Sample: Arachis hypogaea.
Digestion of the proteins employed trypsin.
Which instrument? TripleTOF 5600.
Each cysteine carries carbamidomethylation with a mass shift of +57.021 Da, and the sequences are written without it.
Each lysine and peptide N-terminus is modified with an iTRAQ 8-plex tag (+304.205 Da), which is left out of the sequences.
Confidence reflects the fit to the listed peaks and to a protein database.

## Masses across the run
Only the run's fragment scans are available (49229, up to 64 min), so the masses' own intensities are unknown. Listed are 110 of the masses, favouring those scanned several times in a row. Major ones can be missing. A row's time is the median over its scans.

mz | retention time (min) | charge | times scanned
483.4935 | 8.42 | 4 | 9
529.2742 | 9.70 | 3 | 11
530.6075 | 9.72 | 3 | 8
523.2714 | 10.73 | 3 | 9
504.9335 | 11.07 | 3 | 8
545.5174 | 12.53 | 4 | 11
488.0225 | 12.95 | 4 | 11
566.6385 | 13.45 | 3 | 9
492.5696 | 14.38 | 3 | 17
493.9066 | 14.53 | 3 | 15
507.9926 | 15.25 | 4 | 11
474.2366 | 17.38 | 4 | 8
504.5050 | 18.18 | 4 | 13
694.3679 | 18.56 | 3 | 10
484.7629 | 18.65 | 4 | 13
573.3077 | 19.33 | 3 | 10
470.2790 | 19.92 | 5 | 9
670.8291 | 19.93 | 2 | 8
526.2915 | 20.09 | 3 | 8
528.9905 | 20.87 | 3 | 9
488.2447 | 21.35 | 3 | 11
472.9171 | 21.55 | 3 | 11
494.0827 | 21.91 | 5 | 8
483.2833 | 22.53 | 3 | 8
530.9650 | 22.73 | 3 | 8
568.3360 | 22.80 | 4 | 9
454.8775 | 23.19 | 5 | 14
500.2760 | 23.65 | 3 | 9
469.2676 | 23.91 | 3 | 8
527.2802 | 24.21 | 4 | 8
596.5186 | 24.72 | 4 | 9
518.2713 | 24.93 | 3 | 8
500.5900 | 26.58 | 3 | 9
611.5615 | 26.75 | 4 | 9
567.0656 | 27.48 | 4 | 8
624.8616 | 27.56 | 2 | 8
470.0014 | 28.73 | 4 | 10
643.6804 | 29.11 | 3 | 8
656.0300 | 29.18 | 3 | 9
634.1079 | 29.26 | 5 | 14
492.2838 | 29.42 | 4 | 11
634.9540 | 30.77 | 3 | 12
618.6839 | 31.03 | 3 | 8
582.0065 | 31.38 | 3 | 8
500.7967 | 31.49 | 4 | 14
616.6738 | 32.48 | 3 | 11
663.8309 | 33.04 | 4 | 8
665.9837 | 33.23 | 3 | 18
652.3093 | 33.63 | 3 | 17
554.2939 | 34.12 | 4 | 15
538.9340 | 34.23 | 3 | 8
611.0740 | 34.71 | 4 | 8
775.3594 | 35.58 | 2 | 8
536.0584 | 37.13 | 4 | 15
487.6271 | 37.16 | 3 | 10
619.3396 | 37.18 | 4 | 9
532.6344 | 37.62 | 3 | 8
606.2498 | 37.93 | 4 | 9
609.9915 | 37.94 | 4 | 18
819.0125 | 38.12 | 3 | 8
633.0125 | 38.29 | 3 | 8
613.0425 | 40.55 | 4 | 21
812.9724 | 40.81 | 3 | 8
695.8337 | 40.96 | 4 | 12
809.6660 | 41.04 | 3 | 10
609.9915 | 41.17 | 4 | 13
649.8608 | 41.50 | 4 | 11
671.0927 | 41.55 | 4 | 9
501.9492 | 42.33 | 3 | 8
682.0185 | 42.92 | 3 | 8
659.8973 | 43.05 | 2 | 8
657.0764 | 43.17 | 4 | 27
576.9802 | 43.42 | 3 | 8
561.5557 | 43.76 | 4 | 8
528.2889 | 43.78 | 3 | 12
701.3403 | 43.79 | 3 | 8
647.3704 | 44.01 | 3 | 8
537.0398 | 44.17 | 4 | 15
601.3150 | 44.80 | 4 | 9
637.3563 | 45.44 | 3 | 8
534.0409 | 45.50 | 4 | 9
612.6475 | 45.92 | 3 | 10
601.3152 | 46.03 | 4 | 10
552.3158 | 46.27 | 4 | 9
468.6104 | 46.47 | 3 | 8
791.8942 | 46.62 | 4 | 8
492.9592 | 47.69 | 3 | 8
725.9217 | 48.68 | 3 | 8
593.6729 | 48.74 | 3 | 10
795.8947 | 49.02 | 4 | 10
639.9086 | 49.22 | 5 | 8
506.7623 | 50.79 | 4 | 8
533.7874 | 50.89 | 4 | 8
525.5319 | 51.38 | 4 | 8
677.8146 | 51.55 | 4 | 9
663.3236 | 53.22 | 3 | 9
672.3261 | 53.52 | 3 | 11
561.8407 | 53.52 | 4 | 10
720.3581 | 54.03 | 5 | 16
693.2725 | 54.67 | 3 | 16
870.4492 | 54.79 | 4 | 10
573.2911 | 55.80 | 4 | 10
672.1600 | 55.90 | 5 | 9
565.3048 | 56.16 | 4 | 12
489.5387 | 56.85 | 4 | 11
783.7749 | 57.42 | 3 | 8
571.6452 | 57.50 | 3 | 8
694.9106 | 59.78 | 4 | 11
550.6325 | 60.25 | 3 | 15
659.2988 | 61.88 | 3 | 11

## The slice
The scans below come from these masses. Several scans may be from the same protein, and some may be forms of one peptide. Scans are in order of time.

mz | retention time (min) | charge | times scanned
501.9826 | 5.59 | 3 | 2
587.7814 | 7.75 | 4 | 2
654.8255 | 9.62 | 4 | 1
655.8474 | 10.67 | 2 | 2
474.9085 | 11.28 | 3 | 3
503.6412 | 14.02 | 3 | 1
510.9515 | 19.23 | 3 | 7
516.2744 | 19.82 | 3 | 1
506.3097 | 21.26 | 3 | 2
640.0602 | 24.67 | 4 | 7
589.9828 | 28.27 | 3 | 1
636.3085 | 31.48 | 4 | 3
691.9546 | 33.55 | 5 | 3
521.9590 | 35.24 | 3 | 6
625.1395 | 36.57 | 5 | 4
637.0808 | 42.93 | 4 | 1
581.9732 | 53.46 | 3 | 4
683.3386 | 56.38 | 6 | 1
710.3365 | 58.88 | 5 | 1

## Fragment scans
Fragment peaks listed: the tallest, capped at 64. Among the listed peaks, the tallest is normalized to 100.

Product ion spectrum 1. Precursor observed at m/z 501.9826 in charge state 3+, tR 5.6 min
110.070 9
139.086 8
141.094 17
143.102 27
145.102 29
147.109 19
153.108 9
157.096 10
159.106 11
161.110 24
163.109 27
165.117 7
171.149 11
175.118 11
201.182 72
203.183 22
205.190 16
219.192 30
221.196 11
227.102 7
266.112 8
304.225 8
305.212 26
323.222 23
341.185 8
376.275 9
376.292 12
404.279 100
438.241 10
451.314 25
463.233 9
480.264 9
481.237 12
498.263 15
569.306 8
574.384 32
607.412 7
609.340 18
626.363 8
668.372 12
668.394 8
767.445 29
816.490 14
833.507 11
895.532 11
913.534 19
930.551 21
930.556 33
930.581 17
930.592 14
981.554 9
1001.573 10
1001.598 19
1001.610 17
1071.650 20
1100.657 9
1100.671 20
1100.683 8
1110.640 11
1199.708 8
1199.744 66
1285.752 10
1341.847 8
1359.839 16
Matches:
1. VVAPPERK (99%)
Protein: Actin (Ahy_A10g048551, A0A445B5F8)
Fragment ions: intact tag 305.212, a1 376.292, b1 404.279, y1 451.314, b3 574.384, y2 607.412, y4-NH3 816.490, y4 833.507, y5-NH3 913.534, y5 930.556, y6 1001.610, y7 1100.671

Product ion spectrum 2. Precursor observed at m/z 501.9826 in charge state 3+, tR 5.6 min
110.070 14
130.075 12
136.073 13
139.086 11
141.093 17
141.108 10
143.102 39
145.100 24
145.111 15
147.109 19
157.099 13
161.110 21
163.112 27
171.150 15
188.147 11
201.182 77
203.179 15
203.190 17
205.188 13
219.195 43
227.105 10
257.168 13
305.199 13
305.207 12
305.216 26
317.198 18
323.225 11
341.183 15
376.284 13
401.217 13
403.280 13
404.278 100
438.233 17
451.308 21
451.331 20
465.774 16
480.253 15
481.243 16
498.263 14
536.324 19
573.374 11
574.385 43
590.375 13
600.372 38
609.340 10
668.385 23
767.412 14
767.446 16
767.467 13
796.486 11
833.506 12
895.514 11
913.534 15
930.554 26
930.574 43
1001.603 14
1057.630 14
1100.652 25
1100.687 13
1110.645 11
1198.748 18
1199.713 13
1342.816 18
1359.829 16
Same precursor as scan 1 and at about the same time. Shared peaks include scan 1's b1, b3, y1, y4, y5, y6 and y7.
Matches:
1. VVAPPERK (99%)
Protein: Actin (Ahy_A10g048551, A0A445B5F8)
Fragment ions: intact tag 305.207, a1 376.284, b1 404.278, y1 451.308, y5^2 465.774, PPER internal 480.253, b3 574.385, y2-NH3 590.375, y4 833.506, y5-NH3 913.534, y5 930.574, y6 1001.603, y7 1100.687

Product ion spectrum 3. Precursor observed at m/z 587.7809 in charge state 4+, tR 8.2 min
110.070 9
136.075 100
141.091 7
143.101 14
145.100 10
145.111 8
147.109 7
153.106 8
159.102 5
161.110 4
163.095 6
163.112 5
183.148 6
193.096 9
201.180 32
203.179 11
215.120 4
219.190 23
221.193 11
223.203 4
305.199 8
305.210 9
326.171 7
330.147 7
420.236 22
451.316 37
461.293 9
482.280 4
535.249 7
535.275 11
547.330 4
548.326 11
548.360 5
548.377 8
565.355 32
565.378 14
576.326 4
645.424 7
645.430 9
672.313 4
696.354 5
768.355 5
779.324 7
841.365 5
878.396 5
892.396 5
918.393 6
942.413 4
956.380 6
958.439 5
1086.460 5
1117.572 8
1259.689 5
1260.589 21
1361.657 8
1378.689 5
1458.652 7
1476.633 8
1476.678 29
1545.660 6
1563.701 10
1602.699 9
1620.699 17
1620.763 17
Matches:
1. DDEDRPIDTDSGYNK (50%)
2. DDEDRPLDTDSGYNK (50%)
The sequence fits with Ile and with Leu.
Protein: Abscisic stress-ripening protein (Ahy_B09g099345, A0A444XUG3)
Fragment ions, assuming the first: Y immonium 136.075, intact tag 305.210, PID internal 326.171, b1 420.236, y1 451.316, b2 535.275, y2-NH3 548.326, y2 565.355, b9-H2O^2 672.313, b4 779.324, b13^2 892.396, b5-NH3 918.393, b8 1260.589, b9 1361.657, b10-H2O 1458.652, b10 1476.678, b11-H2O 1545.660, b11 1563.701, b12-H2O 1602.699, b12 1620.699

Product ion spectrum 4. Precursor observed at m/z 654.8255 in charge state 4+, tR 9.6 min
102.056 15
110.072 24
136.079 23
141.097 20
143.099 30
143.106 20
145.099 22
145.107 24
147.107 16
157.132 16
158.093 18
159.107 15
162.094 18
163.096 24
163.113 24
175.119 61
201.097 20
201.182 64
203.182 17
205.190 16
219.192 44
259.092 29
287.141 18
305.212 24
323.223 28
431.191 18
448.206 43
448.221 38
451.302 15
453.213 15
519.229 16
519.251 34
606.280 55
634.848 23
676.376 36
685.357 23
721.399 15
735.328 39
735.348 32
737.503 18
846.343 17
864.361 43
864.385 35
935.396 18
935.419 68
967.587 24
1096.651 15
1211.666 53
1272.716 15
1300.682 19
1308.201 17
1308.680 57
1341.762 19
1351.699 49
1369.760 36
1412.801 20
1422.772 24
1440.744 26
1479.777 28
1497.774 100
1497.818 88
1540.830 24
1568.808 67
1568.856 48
Matches:
1. KTEEDGTAGAIAEESAGSER (99%)
Protein: Inositol-tetrakisphosphate 1-kinase (ITPK1, A0A0U3DVB5)
Fragment ions: E immonium 102.056, y1-NH3 158.093, y1 175.119, EE internal 259.092, y2-NH3 287.141, intact tag 305.212, y4-NH3 431.191, y4 448.221, y5 519.251, y6 606.280, b6^2 634.848, b7-H2O^2 676.376, b7^2 685.357, y7 735.328, b1 737.503, y8-H2O 846.343, y8 864.361, y9 935.396, b3 967.587, b4 1096.651, b5 1211.666, b7-H2O 1351.699, b7 1369.760, b8-H2O 1422.772, b8 1440.744, b9-H2O 1479.777, b9 1497.818, a10 1540.830, b10 1568.856

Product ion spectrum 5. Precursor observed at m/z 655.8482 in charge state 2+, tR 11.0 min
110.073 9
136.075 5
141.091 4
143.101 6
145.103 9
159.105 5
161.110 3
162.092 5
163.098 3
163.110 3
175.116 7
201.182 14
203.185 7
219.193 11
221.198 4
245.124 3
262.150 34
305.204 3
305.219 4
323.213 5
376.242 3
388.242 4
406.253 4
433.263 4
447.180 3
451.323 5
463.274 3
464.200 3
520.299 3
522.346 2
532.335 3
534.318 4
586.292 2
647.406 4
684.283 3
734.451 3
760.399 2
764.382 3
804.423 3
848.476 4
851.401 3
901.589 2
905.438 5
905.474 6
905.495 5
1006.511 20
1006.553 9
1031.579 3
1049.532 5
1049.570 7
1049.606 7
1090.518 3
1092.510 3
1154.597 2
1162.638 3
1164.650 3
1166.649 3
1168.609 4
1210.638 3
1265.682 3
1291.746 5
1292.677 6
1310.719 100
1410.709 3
Matches:
1. TGAISLSDSR (99%)
Protein: Anthocyanin 5-aromatic acyltransferase (Ahy_Scaffold8g108339, A0A444WMY2)
Fragment ions: y1 175.116, y2-NH3 245.124, y2 262.150, b1 406.253, y4-NH3 447.180, b2 463.274, y4 464.200, b3 534.318, b4 647.406, b5 734.451, y7-NH3 760.399, y8 848.476, y9 905.474, b8-H2O 1031.579, b8 1049.570, p 1310.719

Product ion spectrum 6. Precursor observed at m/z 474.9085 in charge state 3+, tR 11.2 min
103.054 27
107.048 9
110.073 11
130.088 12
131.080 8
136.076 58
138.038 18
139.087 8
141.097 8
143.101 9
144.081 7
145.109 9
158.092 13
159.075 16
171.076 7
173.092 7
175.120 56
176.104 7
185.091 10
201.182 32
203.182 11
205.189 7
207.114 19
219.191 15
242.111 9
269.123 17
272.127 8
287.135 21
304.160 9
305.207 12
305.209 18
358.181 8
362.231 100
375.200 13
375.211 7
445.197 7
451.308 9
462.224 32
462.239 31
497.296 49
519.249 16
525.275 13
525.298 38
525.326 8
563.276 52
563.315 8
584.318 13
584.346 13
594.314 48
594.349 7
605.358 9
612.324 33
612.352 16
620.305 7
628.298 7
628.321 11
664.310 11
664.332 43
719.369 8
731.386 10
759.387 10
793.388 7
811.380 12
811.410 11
Matches:
1. GYSFTTSAER (99%)
Protein: a variant or close relative of Actin (Ahy_A10g048551, A0A445B5F8)
Fragment ions: SA-CO internal 131.080, Y immonium 136.076, y1-NH3 158.092, SA internal 159.075, y1 175.120, y2-NH3 287.135, y2 304.160, intact tag 305.209, y3-NH3 358.181, b1 362.231, y3 375.200, y4-NH3 445.197, y4 462.224, a2 497.296, b2 525.298, y5 563.276, a3 584.346, b3-H2O 594.314, b3 612.324, y6 664.332, b4 759.387, y7-H2O 793.388, y7 811.380

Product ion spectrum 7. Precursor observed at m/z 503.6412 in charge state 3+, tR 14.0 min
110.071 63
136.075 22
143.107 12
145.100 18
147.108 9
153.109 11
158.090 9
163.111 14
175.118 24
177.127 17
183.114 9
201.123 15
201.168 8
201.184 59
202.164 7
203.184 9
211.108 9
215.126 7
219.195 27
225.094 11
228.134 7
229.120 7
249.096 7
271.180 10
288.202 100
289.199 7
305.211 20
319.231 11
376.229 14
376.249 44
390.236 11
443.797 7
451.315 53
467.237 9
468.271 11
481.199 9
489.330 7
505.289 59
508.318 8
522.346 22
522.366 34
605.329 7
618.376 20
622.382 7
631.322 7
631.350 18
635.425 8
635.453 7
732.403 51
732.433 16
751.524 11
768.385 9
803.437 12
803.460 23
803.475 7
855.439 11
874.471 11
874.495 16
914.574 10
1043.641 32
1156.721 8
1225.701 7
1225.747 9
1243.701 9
Matches:
1. AELNAAIAK (99%)
Protein: MICOS complex subunit MIC60 (Ahy_A03g011917, A0A445DS28)
Fragment ions: intact tag 305.211, b1 376.249, y1 451.315, b2 505.289, y2 522.346, b3 618.376, y3 635.453, b4 732.433, b5 803.460, b6 874.495

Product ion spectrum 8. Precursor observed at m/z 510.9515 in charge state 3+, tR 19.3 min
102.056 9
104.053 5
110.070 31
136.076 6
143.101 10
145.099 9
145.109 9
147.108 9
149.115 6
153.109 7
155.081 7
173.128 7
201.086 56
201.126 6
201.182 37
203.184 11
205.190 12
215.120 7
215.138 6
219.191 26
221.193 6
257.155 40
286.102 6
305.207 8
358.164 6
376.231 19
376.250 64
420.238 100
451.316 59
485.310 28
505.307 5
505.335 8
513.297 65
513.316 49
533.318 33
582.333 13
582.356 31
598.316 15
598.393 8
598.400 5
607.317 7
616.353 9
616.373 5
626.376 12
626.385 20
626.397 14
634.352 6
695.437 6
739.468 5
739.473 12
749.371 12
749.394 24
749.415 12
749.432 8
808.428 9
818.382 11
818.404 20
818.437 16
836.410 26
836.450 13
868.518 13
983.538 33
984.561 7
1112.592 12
Matches:
1. DLTDSLMK (99%)
Protein: Actin (Ahy_A10g048551, A0A445B5F8)
Fragment ions: M immonium 104.053, intact tag 305.207, b1 420.238, y1 451.316, a2 505.335, b2 533.318, y2 582.356, b3-H2O 616.353, y3 695.437, b4 749.394, b5-H2O 818.404

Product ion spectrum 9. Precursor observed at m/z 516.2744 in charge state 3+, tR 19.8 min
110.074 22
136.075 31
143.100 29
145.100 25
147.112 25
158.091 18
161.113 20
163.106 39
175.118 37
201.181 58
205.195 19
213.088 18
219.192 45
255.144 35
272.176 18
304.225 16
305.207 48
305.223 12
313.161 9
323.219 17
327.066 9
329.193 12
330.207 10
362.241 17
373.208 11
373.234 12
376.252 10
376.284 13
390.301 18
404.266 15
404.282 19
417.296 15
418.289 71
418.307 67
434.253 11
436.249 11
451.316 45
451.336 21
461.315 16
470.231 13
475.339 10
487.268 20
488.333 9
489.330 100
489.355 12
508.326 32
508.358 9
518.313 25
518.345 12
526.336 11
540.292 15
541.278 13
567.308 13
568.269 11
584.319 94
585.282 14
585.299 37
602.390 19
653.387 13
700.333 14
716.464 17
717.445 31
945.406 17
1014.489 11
Matches:
1. IAINMDPN(+0.98)TPR (60%)
2. IAINMDPNTPR with an M+1 precursor (10%)
3. IAIN(+0.98)MDPNTPR (10%)
4. anything else (20%)
Protein: Peroxidase (Ahy_A01g003432, A0A445ETI3)
Fragment ions, assuming the first: y1-NH3 158.091, y1 175.118, y2-NH3 255.144, y2 272.176, intact tag 305.207, y3 373.208, a1 390.301, b1 418.289, y4-H2O 470.231, b2 489.330, y5-H2O 567.308, y5-NH3 568.269, y5 585.299, y6 700.333, b4 716.464, y8 945.406

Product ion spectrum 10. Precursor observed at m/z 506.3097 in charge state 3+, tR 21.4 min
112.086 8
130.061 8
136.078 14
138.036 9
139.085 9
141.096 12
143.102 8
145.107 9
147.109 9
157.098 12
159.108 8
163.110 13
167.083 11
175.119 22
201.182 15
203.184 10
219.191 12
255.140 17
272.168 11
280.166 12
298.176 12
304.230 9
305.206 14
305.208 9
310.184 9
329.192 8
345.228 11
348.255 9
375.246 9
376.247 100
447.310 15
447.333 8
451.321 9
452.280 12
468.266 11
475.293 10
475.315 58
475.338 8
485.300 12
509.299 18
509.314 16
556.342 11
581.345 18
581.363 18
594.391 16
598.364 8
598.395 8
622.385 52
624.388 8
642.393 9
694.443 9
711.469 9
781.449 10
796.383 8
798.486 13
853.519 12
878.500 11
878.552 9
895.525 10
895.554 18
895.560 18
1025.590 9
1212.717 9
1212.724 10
Matches:
1. AVFPSIIGRPR (99%)
Protein: a variant or close relative of Actin (Ahy_A10g048551, A0A445B5F8)
Fragment ions: R-NH3 immonium 112.086, y1 175.119, y2-NH3 255.140, y2 272.168, PSI-H2O internal 280.166, PSI internal 298.176, intact tag 305.208, a1 348.255, b1 376.247, a2 447.333, y4-NH3 468.266, b2 475.315, y4 485.300, y5-NH3 581.345, a3 594.391, y5 598.364, b3 622.385, PSIIGR internal 624.388, y6-NH3 694.443, y6 711.469, y7-NH3 781.449, y7 798.486, y8-NH3 878.500, y8 895.554, y9-NH3 1025.590

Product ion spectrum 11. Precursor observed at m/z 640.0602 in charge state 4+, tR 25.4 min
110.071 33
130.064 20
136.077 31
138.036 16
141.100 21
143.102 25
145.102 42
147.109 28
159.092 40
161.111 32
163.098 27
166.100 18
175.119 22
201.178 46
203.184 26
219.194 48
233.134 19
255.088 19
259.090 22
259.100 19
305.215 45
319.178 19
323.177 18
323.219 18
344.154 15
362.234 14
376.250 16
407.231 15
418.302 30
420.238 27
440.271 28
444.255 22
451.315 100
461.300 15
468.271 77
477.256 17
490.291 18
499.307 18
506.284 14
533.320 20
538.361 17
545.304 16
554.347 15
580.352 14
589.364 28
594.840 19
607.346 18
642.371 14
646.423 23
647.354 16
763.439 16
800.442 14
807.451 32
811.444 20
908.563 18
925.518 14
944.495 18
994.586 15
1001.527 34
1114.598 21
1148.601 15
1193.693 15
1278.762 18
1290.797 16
Matches:
1. YPIEHGIVSNWDDM(+15.99)EK (98%)
Protein: Actin (Ahy_A10g048551, A0A445B5F8)
Fragment ions: H immonium 110.071, Y immonium 136.077, W immonium 159.092, intact tag 305.215, HGIV internal 407.231, a1 440.271, y1 451.315, b1 468.271, y2 580.352, b8^2 607.346, b4 807.451, b5 944.495, b6 1001.527, b7 1114.598

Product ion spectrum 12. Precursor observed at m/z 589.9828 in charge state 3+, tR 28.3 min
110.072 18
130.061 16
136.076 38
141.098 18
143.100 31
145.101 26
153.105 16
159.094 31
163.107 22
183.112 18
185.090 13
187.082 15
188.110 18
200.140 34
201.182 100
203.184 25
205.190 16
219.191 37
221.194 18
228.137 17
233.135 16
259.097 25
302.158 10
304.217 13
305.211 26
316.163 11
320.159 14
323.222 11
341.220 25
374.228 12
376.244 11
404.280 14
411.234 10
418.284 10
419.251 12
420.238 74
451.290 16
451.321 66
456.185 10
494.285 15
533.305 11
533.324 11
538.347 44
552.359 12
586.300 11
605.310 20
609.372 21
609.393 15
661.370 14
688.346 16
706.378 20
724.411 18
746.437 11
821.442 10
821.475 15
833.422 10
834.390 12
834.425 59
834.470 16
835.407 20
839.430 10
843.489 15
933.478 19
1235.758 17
Matches:
1. DLWDLPDGTK (99%)
Protein: Uncharacterized protein (Ahy_B10g100351, A0A444WWG5)
Fragment ions: W immonium 159.094, intact tag 305.211, y5^2 411.234, b1 420.238, y1 451.321, b2 533.324, y2 552.359, y3 609.393, y4 724.411, y5 821.475, b4 834.425

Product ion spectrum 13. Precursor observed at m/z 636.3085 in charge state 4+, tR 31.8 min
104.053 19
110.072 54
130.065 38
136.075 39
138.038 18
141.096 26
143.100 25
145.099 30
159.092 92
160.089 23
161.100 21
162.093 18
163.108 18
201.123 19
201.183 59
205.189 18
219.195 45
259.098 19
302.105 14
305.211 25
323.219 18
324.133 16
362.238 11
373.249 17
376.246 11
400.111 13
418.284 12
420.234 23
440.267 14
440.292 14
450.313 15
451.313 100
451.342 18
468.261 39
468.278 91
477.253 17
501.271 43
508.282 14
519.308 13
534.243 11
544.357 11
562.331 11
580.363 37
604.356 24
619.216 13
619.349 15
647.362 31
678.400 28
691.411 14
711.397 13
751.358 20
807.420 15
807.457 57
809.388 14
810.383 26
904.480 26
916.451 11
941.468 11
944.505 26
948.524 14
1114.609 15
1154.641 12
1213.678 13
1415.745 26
Relative to scan 11, this peptide measures about 15.01 Da lighter. The peaks in common include that scan's b1, b4, b5, b7, y1 and y2.
Matches:
1. YPIEHGIVSN(+0.98)WDDMEK (90%)
2. YPIEHGIVSNWDDMEK with an M+1 precursor (5%)
The 1 Da shift has two readings: isotope or deamidation.
Protein: Actin (Ahy_A10g048551, A0A445B5F8)
Fragment ions, assuming the first: M immonium 104.053, H immonium 110.072, Y immonium 136.075, W immonium 159.092, intact tag 305.211, EHG internal 324.133, a1 440.292, y1 451.313, b1 468.278, b6^2 501.271, y2-H2O 562.331, y2 580.363, b3 678.400, y3 711.397, b4 807.457, y4-NH3 809.388, b13^2 916.451, y5 941.468, b5 944.505, b7 1114.609, b8 1213.678, b10 1415.745

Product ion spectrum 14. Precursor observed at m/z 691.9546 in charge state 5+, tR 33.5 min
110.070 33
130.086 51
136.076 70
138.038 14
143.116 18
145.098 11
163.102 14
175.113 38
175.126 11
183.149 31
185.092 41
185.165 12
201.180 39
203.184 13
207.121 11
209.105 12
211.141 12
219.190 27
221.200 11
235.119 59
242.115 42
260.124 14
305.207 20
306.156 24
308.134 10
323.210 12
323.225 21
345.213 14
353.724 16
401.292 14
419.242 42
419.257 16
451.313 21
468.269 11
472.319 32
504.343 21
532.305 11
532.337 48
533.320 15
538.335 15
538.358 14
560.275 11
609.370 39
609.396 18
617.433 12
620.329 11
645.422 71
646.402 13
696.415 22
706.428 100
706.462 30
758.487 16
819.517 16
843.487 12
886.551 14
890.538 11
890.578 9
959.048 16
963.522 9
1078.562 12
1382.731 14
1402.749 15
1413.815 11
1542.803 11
Matches:
1. TTGIVLDSGDGVSHTVPIYEGYALPHAILR (90%)
Protein: Actin (Ahy_A10g048551, A0A445B5F8)
Fragment ions: H immonium 110.070, Y immonium 136.076, y1 175.113, y5^2 305.207, PHA internal 306.156, y6-NH3^2 345.213, y6^2 353.724, y3 401.292, ALPH internal 419.242, y12^3 468.269, y4 472.319, PIYEG internal 560.275, y5 609.396, y11^2 620.329, y6 706.428, b5-H2O 758.487, y7 819.517, y8 890.538, y12 1402.749

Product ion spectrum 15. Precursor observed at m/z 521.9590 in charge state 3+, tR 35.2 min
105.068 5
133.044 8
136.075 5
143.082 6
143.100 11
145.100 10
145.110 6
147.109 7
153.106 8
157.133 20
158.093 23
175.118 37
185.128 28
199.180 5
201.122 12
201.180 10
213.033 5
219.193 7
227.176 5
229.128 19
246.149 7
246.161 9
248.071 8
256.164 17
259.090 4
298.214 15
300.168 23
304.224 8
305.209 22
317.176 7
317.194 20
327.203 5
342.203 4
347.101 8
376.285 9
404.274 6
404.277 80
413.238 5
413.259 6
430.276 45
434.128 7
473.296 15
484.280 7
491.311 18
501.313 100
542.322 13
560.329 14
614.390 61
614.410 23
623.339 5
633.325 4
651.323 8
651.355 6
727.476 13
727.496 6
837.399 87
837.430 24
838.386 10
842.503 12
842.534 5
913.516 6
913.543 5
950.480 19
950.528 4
Matches:
1. VSCADILALAAR (45%)
2. VSCADILAIAAR (45%)
The sequence fits with Ile and with Leu.
Protein: Peroxidase (Ahy_A01g003432, A0A445ETI3)
Fragment ions, assuming the first: C(cam) immonium 133.044, AA internal 143.082, LA-CO internal 157.133, y1-NH3 158.093, y1 175.118, LA internal 185.128, IL-CO internal 199.180, IL internal 227.176, y2-NH3 229.128, y2 246.161, SC internal 248.071, ALA internal 256.164, ILA internal 298.214, y3-NH3 300.168, intact tag 305.209, y3 317.194, ALAA internal 327.203, DIL internal 342.203, CAD internal 347.101, a1 376.285, b1 404.277, y8-NH3^2 413.238, y4-NH3 413.259, y4 430.276, SCAD internal 434.128, b2-H2O 473.296, y5-NH3 484.280, b2 491.311, y5 501.313, y6 614.390, a3 623.339, b3-H2O 633.325, b3 651.355, y7 727.476, b5 837.399, y8 842.503, y9 913.543, b6 950.480

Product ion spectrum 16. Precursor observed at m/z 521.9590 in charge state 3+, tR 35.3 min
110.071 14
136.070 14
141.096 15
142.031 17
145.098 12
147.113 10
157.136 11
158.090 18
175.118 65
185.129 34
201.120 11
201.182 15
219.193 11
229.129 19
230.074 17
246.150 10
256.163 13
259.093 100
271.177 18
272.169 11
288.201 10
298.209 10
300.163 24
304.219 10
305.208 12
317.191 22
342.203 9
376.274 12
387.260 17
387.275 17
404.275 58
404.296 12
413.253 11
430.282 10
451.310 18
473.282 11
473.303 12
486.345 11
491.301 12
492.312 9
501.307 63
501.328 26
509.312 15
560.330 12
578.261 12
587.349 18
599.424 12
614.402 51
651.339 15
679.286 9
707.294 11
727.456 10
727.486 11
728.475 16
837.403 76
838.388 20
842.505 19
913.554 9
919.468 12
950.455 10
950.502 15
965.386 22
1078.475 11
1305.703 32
Matches:
1. VSCADILALAAR (45%)
2. VSCADILAIAAR (45%)
The sequence fits with Ile and with Leu.
Protein: Peroxidase (Ahy_A01g003432, A0A445ETI3)
Fragment ions, assuming the first: LA-CO internal 157.136, y1-NH3 158.090, y1 175.118, LA internal 185.129, y2-NH3 229.129, y2 246.150, ALA internal 256.163, ILA internal 298.209, y3-NH3 300.163, intact tag 305.208, y3 317.191, DIL internal 342.203, a1 376.274, b1 404.275, y4-NH3 413.253, y4 430.282, b2-H2O 473.303, b2 491.301, y5 501.307, y6 614.402, b3 651.339, y7 727.486, b5 837.403, y8 842.505, y9 913.554, b6 950.502

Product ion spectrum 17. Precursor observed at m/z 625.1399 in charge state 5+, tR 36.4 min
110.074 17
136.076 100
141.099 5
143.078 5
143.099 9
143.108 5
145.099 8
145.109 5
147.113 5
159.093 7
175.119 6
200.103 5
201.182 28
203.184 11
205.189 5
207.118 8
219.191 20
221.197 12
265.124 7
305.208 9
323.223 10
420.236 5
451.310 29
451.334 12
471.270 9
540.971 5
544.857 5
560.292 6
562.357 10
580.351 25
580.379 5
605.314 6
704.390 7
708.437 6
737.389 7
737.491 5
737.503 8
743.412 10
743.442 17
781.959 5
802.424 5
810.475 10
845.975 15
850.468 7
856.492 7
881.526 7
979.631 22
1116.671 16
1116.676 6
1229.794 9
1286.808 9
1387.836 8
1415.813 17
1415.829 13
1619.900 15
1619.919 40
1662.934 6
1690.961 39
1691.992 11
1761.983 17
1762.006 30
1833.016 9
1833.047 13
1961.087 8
Matches:
1. KLEHLGEFGAAAAGAYALYEK (99%)
Protein: Abscisic stress-ripening protein (Ahy_B09g099345, A0A444XUG3)
Fragment ions: H immonium 110.074, Y immonium 136.076, AA internal 143.078, GAA internal 200.103, intact tag 305.208, y4-NH3^2 420.236, y1 451.310, y2-H2O 562.357, y2 580.351, b7^2 708.437, b1 737.503, y3 743.412, b8^2 781.959, b9^2 810.475, b10^2 845.975, y4 856.492, b11^2 881.526, b3 979.631, b4 1116.676, b5 1229.794, b6 1286.808, a7 1387.836, b7 1415.829, b9 1619.919, b10 1690.961, b10 isotope 1691.992, b11 1762.006, b12 1833.047, b14 1961.087

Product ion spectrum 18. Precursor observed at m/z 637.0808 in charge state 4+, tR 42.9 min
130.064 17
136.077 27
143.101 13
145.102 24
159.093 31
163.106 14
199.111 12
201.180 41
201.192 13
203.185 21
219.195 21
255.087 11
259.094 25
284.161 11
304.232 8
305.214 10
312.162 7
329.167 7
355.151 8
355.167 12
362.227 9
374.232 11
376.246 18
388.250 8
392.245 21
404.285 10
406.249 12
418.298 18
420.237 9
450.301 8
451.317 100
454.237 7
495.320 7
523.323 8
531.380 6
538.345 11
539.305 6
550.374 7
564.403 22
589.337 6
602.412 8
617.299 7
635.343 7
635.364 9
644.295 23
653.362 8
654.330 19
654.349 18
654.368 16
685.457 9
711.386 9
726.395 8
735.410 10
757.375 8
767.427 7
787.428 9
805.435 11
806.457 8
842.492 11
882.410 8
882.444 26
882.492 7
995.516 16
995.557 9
Matches:
1. GGSM(+15.99)RVLNIDNNDDCIK (70%)
2. anything else (30%)
Protein: SWIM-type domain-containing protein (Ahy_A09g043885, A0A445BJ70), if the peptide is right
Fragment ions: intact tag 305.214, b1 362.227, y4^2 420.237, y1 451.317, y2 564.403, b12-H2O^2 787.428

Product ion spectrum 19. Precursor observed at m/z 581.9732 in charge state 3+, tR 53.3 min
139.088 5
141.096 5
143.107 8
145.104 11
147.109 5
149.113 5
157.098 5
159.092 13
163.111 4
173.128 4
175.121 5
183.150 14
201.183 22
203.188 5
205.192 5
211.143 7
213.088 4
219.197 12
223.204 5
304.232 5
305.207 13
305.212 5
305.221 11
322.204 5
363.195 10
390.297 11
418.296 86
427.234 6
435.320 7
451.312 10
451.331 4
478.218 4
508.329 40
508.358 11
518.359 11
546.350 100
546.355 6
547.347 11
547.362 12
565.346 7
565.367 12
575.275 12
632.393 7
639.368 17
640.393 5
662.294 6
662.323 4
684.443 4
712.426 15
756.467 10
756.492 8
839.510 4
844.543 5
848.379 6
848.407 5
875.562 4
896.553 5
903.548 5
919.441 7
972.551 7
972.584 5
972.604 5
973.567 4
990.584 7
Matches:
1. IFFIAWSPDTSR (99%)
Protein: ADF-H domain-containing protein (Ahy_B03g061643, A0A444ZRA0)
Fragment ions: W immonium 159.092, y1 175.121, intact tag 305.212, y3 363.195, a1 390.297, b1 418.296, y4 478.218, b2-H2O 547.362, b2 565.367, y5 575.275, y6 662.323, a3 684.443, b3 712.426, y7 848.379, b5 896.553, y8 919.441

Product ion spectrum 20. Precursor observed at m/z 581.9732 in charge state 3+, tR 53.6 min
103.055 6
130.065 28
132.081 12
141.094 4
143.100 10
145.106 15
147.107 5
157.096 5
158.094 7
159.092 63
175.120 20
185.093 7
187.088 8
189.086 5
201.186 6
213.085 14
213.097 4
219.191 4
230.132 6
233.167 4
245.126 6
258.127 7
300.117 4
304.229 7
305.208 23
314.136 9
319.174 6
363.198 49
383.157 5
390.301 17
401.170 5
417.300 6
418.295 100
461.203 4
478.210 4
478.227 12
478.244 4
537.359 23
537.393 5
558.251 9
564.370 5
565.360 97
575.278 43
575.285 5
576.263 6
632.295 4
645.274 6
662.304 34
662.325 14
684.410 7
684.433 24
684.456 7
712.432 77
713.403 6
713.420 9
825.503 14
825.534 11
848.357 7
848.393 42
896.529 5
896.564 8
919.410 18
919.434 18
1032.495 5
The same precursor as scan 19 and at about the same time. The peaks in common include that scan's b3, b5, y1, y3, y4, y5, y7 and y8.
Matches:
1. IFFIAWSPDTSR (99%)
Protein: ADF-H domain-containing protein (Ahy_B03g061643, A0A444ZRA0)
Fragment ions: SP-CO internal 157.096, y1-NH3 158.094, W immonium 159.092, y1 175.120, SP internal 185.093, TS internal 189.086, PD internal 213.085, AW-CO internal 230.132, y2-NH3 245.126, AW internal 258.127, SPD internal 300.117, intact tag 305.208, PDT internal 314.136, y3 363.198, a1 390.301, SPDT internal 401.170, b1 418.295, y4-NH3 461.203, y4 478.227, a2 537.359, y5-NH3 558.251, b2 565.360, y5 575.278, y6-NH3 645.274, y6 662.304, a3 684.433, b3 712.432, b4 825.503, y7 848.393, b5 896.564, y8 919.434, y9 1032.495

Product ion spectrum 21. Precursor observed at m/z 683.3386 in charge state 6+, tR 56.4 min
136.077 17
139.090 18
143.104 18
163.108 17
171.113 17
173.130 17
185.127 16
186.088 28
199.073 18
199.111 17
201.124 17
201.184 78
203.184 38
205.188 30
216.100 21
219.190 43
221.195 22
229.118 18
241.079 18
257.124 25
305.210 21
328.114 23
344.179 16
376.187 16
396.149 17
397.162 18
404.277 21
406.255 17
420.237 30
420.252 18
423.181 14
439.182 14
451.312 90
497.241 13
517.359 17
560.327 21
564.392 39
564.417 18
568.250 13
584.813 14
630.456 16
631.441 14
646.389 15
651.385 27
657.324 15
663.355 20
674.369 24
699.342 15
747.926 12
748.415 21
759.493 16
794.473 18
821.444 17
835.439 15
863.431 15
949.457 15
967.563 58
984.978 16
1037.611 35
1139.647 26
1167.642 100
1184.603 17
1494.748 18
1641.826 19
Matches:
1. DKDAEPTEFEESVGQALFDLENTNQDLK (90%)
Protein: 40S ribosomal protein S7 (Ahy_B03g065849, A0A445A2S0)
Fragment ions: GQA internal 257.124, intact tag 305.210, LFD internal 376.187, b1 420.237, y1 451.312, y2 564.392, b7-H2O^2 674.369, b8^2 747.926, KDAE internal 748.415, b9^2 821.444, b3 967.563, b12-H2O^2 984.978, a5 1139.647, b5 1167.642, b8 1494.748, b9 1641.826

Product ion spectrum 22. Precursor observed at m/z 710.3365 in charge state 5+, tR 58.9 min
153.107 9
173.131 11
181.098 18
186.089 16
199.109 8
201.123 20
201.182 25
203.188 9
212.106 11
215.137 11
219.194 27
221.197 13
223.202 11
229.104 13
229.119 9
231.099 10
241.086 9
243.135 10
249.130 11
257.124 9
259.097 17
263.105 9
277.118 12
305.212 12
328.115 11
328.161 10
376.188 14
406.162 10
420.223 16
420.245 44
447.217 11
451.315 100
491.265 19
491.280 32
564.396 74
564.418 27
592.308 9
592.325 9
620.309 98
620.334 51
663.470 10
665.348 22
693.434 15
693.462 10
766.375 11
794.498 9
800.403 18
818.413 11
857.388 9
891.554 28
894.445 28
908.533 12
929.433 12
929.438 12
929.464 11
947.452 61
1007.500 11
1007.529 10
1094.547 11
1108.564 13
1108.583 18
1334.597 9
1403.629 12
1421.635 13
Relative to scan 21, this peptide measures about 547.34 Da lighter. The peaks in common include that scan's b1, y1 and y2. Moved by the same mass: that scan's b5 to 620.309 (b3 here).
Matches:
1. DAEPTEFEESVGQALFDLENTNQDLK (90%)
Protein: 40S ribosomal protein S7 (Ahy_B03g065849, A0A445A2S0)
Fragment ions: PT-H2O internal 181.098, GQ internal 186.089, PT internal 199.109, DL-CO internal 201.123, LE-CO internal 215.137, DL internal 229.119, TE internal 231.099, LE internal 243.135, GQA internal 257.124, FD internal 263.105, EF internal 277.118, intact tag 305.212, LFD internal 376.188, EFE internal 406.162, b1 420.245, ALFD internal 447.217, y1 451.315, b2 491.280, y2 564.396, a3 592.325, b3 620.309, b5-H2O 800.403, b5 818.413, b6-H2O 929.464, b6 947.452, b7 1094.547, b9-H2O 1334.597, b10-H2O 1421.635

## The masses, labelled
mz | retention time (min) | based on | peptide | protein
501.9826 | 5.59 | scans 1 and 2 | VVAPPERK | Actin (A0A445B5F8)
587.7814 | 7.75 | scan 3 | DDEDRPIDTDSGYNK (I or L uncertain) | Abscisic stress-ripening protein (A0A444XUG3)
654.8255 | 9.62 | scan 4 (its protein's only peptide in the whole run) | KTEEDGTAGAIAEESAGSER | ITPK1 (rests on one peptide)
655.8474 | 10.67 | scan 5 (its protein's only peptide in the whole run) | TGAISLSDSR | Anthocyanin 5-aromatic acyltransferase (A0A444WMY2) (rests on one peptide)
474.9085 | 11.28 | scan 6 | GYSFTTSAER | a variant or close relative of Actin (A0A445B5F8)
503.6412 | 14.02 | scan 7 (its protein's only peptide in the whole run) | AELNAAIAK | MICOS complex subunit MIC60 (A0A445DS28) (rests on one peptide)
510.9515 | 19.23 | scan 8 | DLTDSLMK | Actin (A0A445B5F8)
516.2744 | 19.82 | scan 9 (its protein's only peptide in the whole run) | IAINMDPN(+0.98)TPR (modification uncertain) | Peroxidase (A0A445ETI3) (rests on one peptide)
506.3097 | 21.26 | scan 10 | AVFPSIIGRPR | a variant or close relative of Actin (A0A445B5F8)
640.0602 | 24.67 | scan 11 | YPIEHGIVSNWDDM(+15.99)EK | Actin (A0A445B5F8)
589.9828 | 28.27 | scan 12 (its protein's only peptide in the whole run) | DLWDLPDGTK | Uncharacterized protein (A0A444WWG5) (rests on one peptide)
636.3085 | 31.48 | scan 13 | YPIEHGIVSN(+0.98)WDDMEK | Actin (A0A445B5F8)
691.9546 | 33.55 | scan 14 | TTGIVLDSGDGVSHTVPIYEGYALPHAILR | Actin (A0A445B5F8)
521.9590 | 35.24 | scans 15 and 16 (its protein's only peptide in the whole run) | VSCADILALAAR (I or L uncertain) | Peroxidase (A0A445ETI3) (rests on one peptide)
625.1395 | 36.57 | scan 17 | KLEHLGEFGAAAAGAYALYEK | Abscisic stress-ripening protein (A0A444XUG3)
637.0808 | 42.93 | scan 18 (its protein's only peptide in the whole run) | GGSM(+15.99)RVLNIDNNDDCIK (uncertain) | SWIM-type domain-containing protein (A0A445BJ70), if the peptide is right (rests on one peptide)
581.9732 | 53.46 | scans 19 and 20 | IFFIAWSPDTSR | ADF-H domain-containing protein (A0A444ZRA0)
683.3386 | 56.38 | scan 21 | DKDAEPTEFEESVGQALFDLENTNQDLK | 40S ribosomal protein S7 (A0A445A2S0)
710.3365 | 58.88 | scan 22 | DAEPTEFEESVGQALFDLENTNQDLK | 40S ribosomal protein S7 (A0A445A2S0)

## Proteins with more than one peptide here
- Scans 1, 2, 6, 8, 10, 11, 13 and 14: 6 peptides of Actin (Ahy_A10g048551, A0A445B5F8) or of its close relatives.
- Scans 3 and 17: 2 peptides of Abscisic stress-ripening protein (Ahy_B09g099345, A0A444XUG3). These scans cover residues 16-30 and 145-165 of its 223 residues.
- Scans 9, 15 and 16: 2 peptides of Peroxidase (Ahy_A01g003432, A0A445ETI3). These scans cover residues 124-135 and 241-251 of its 325 residues.
- Scans 21 and 22: 2 peptides of 40S ribosomal protein S7 (Ahy_B03g065849, A0A445A2S0). These scans cover residues 11-38 of its 192 residues.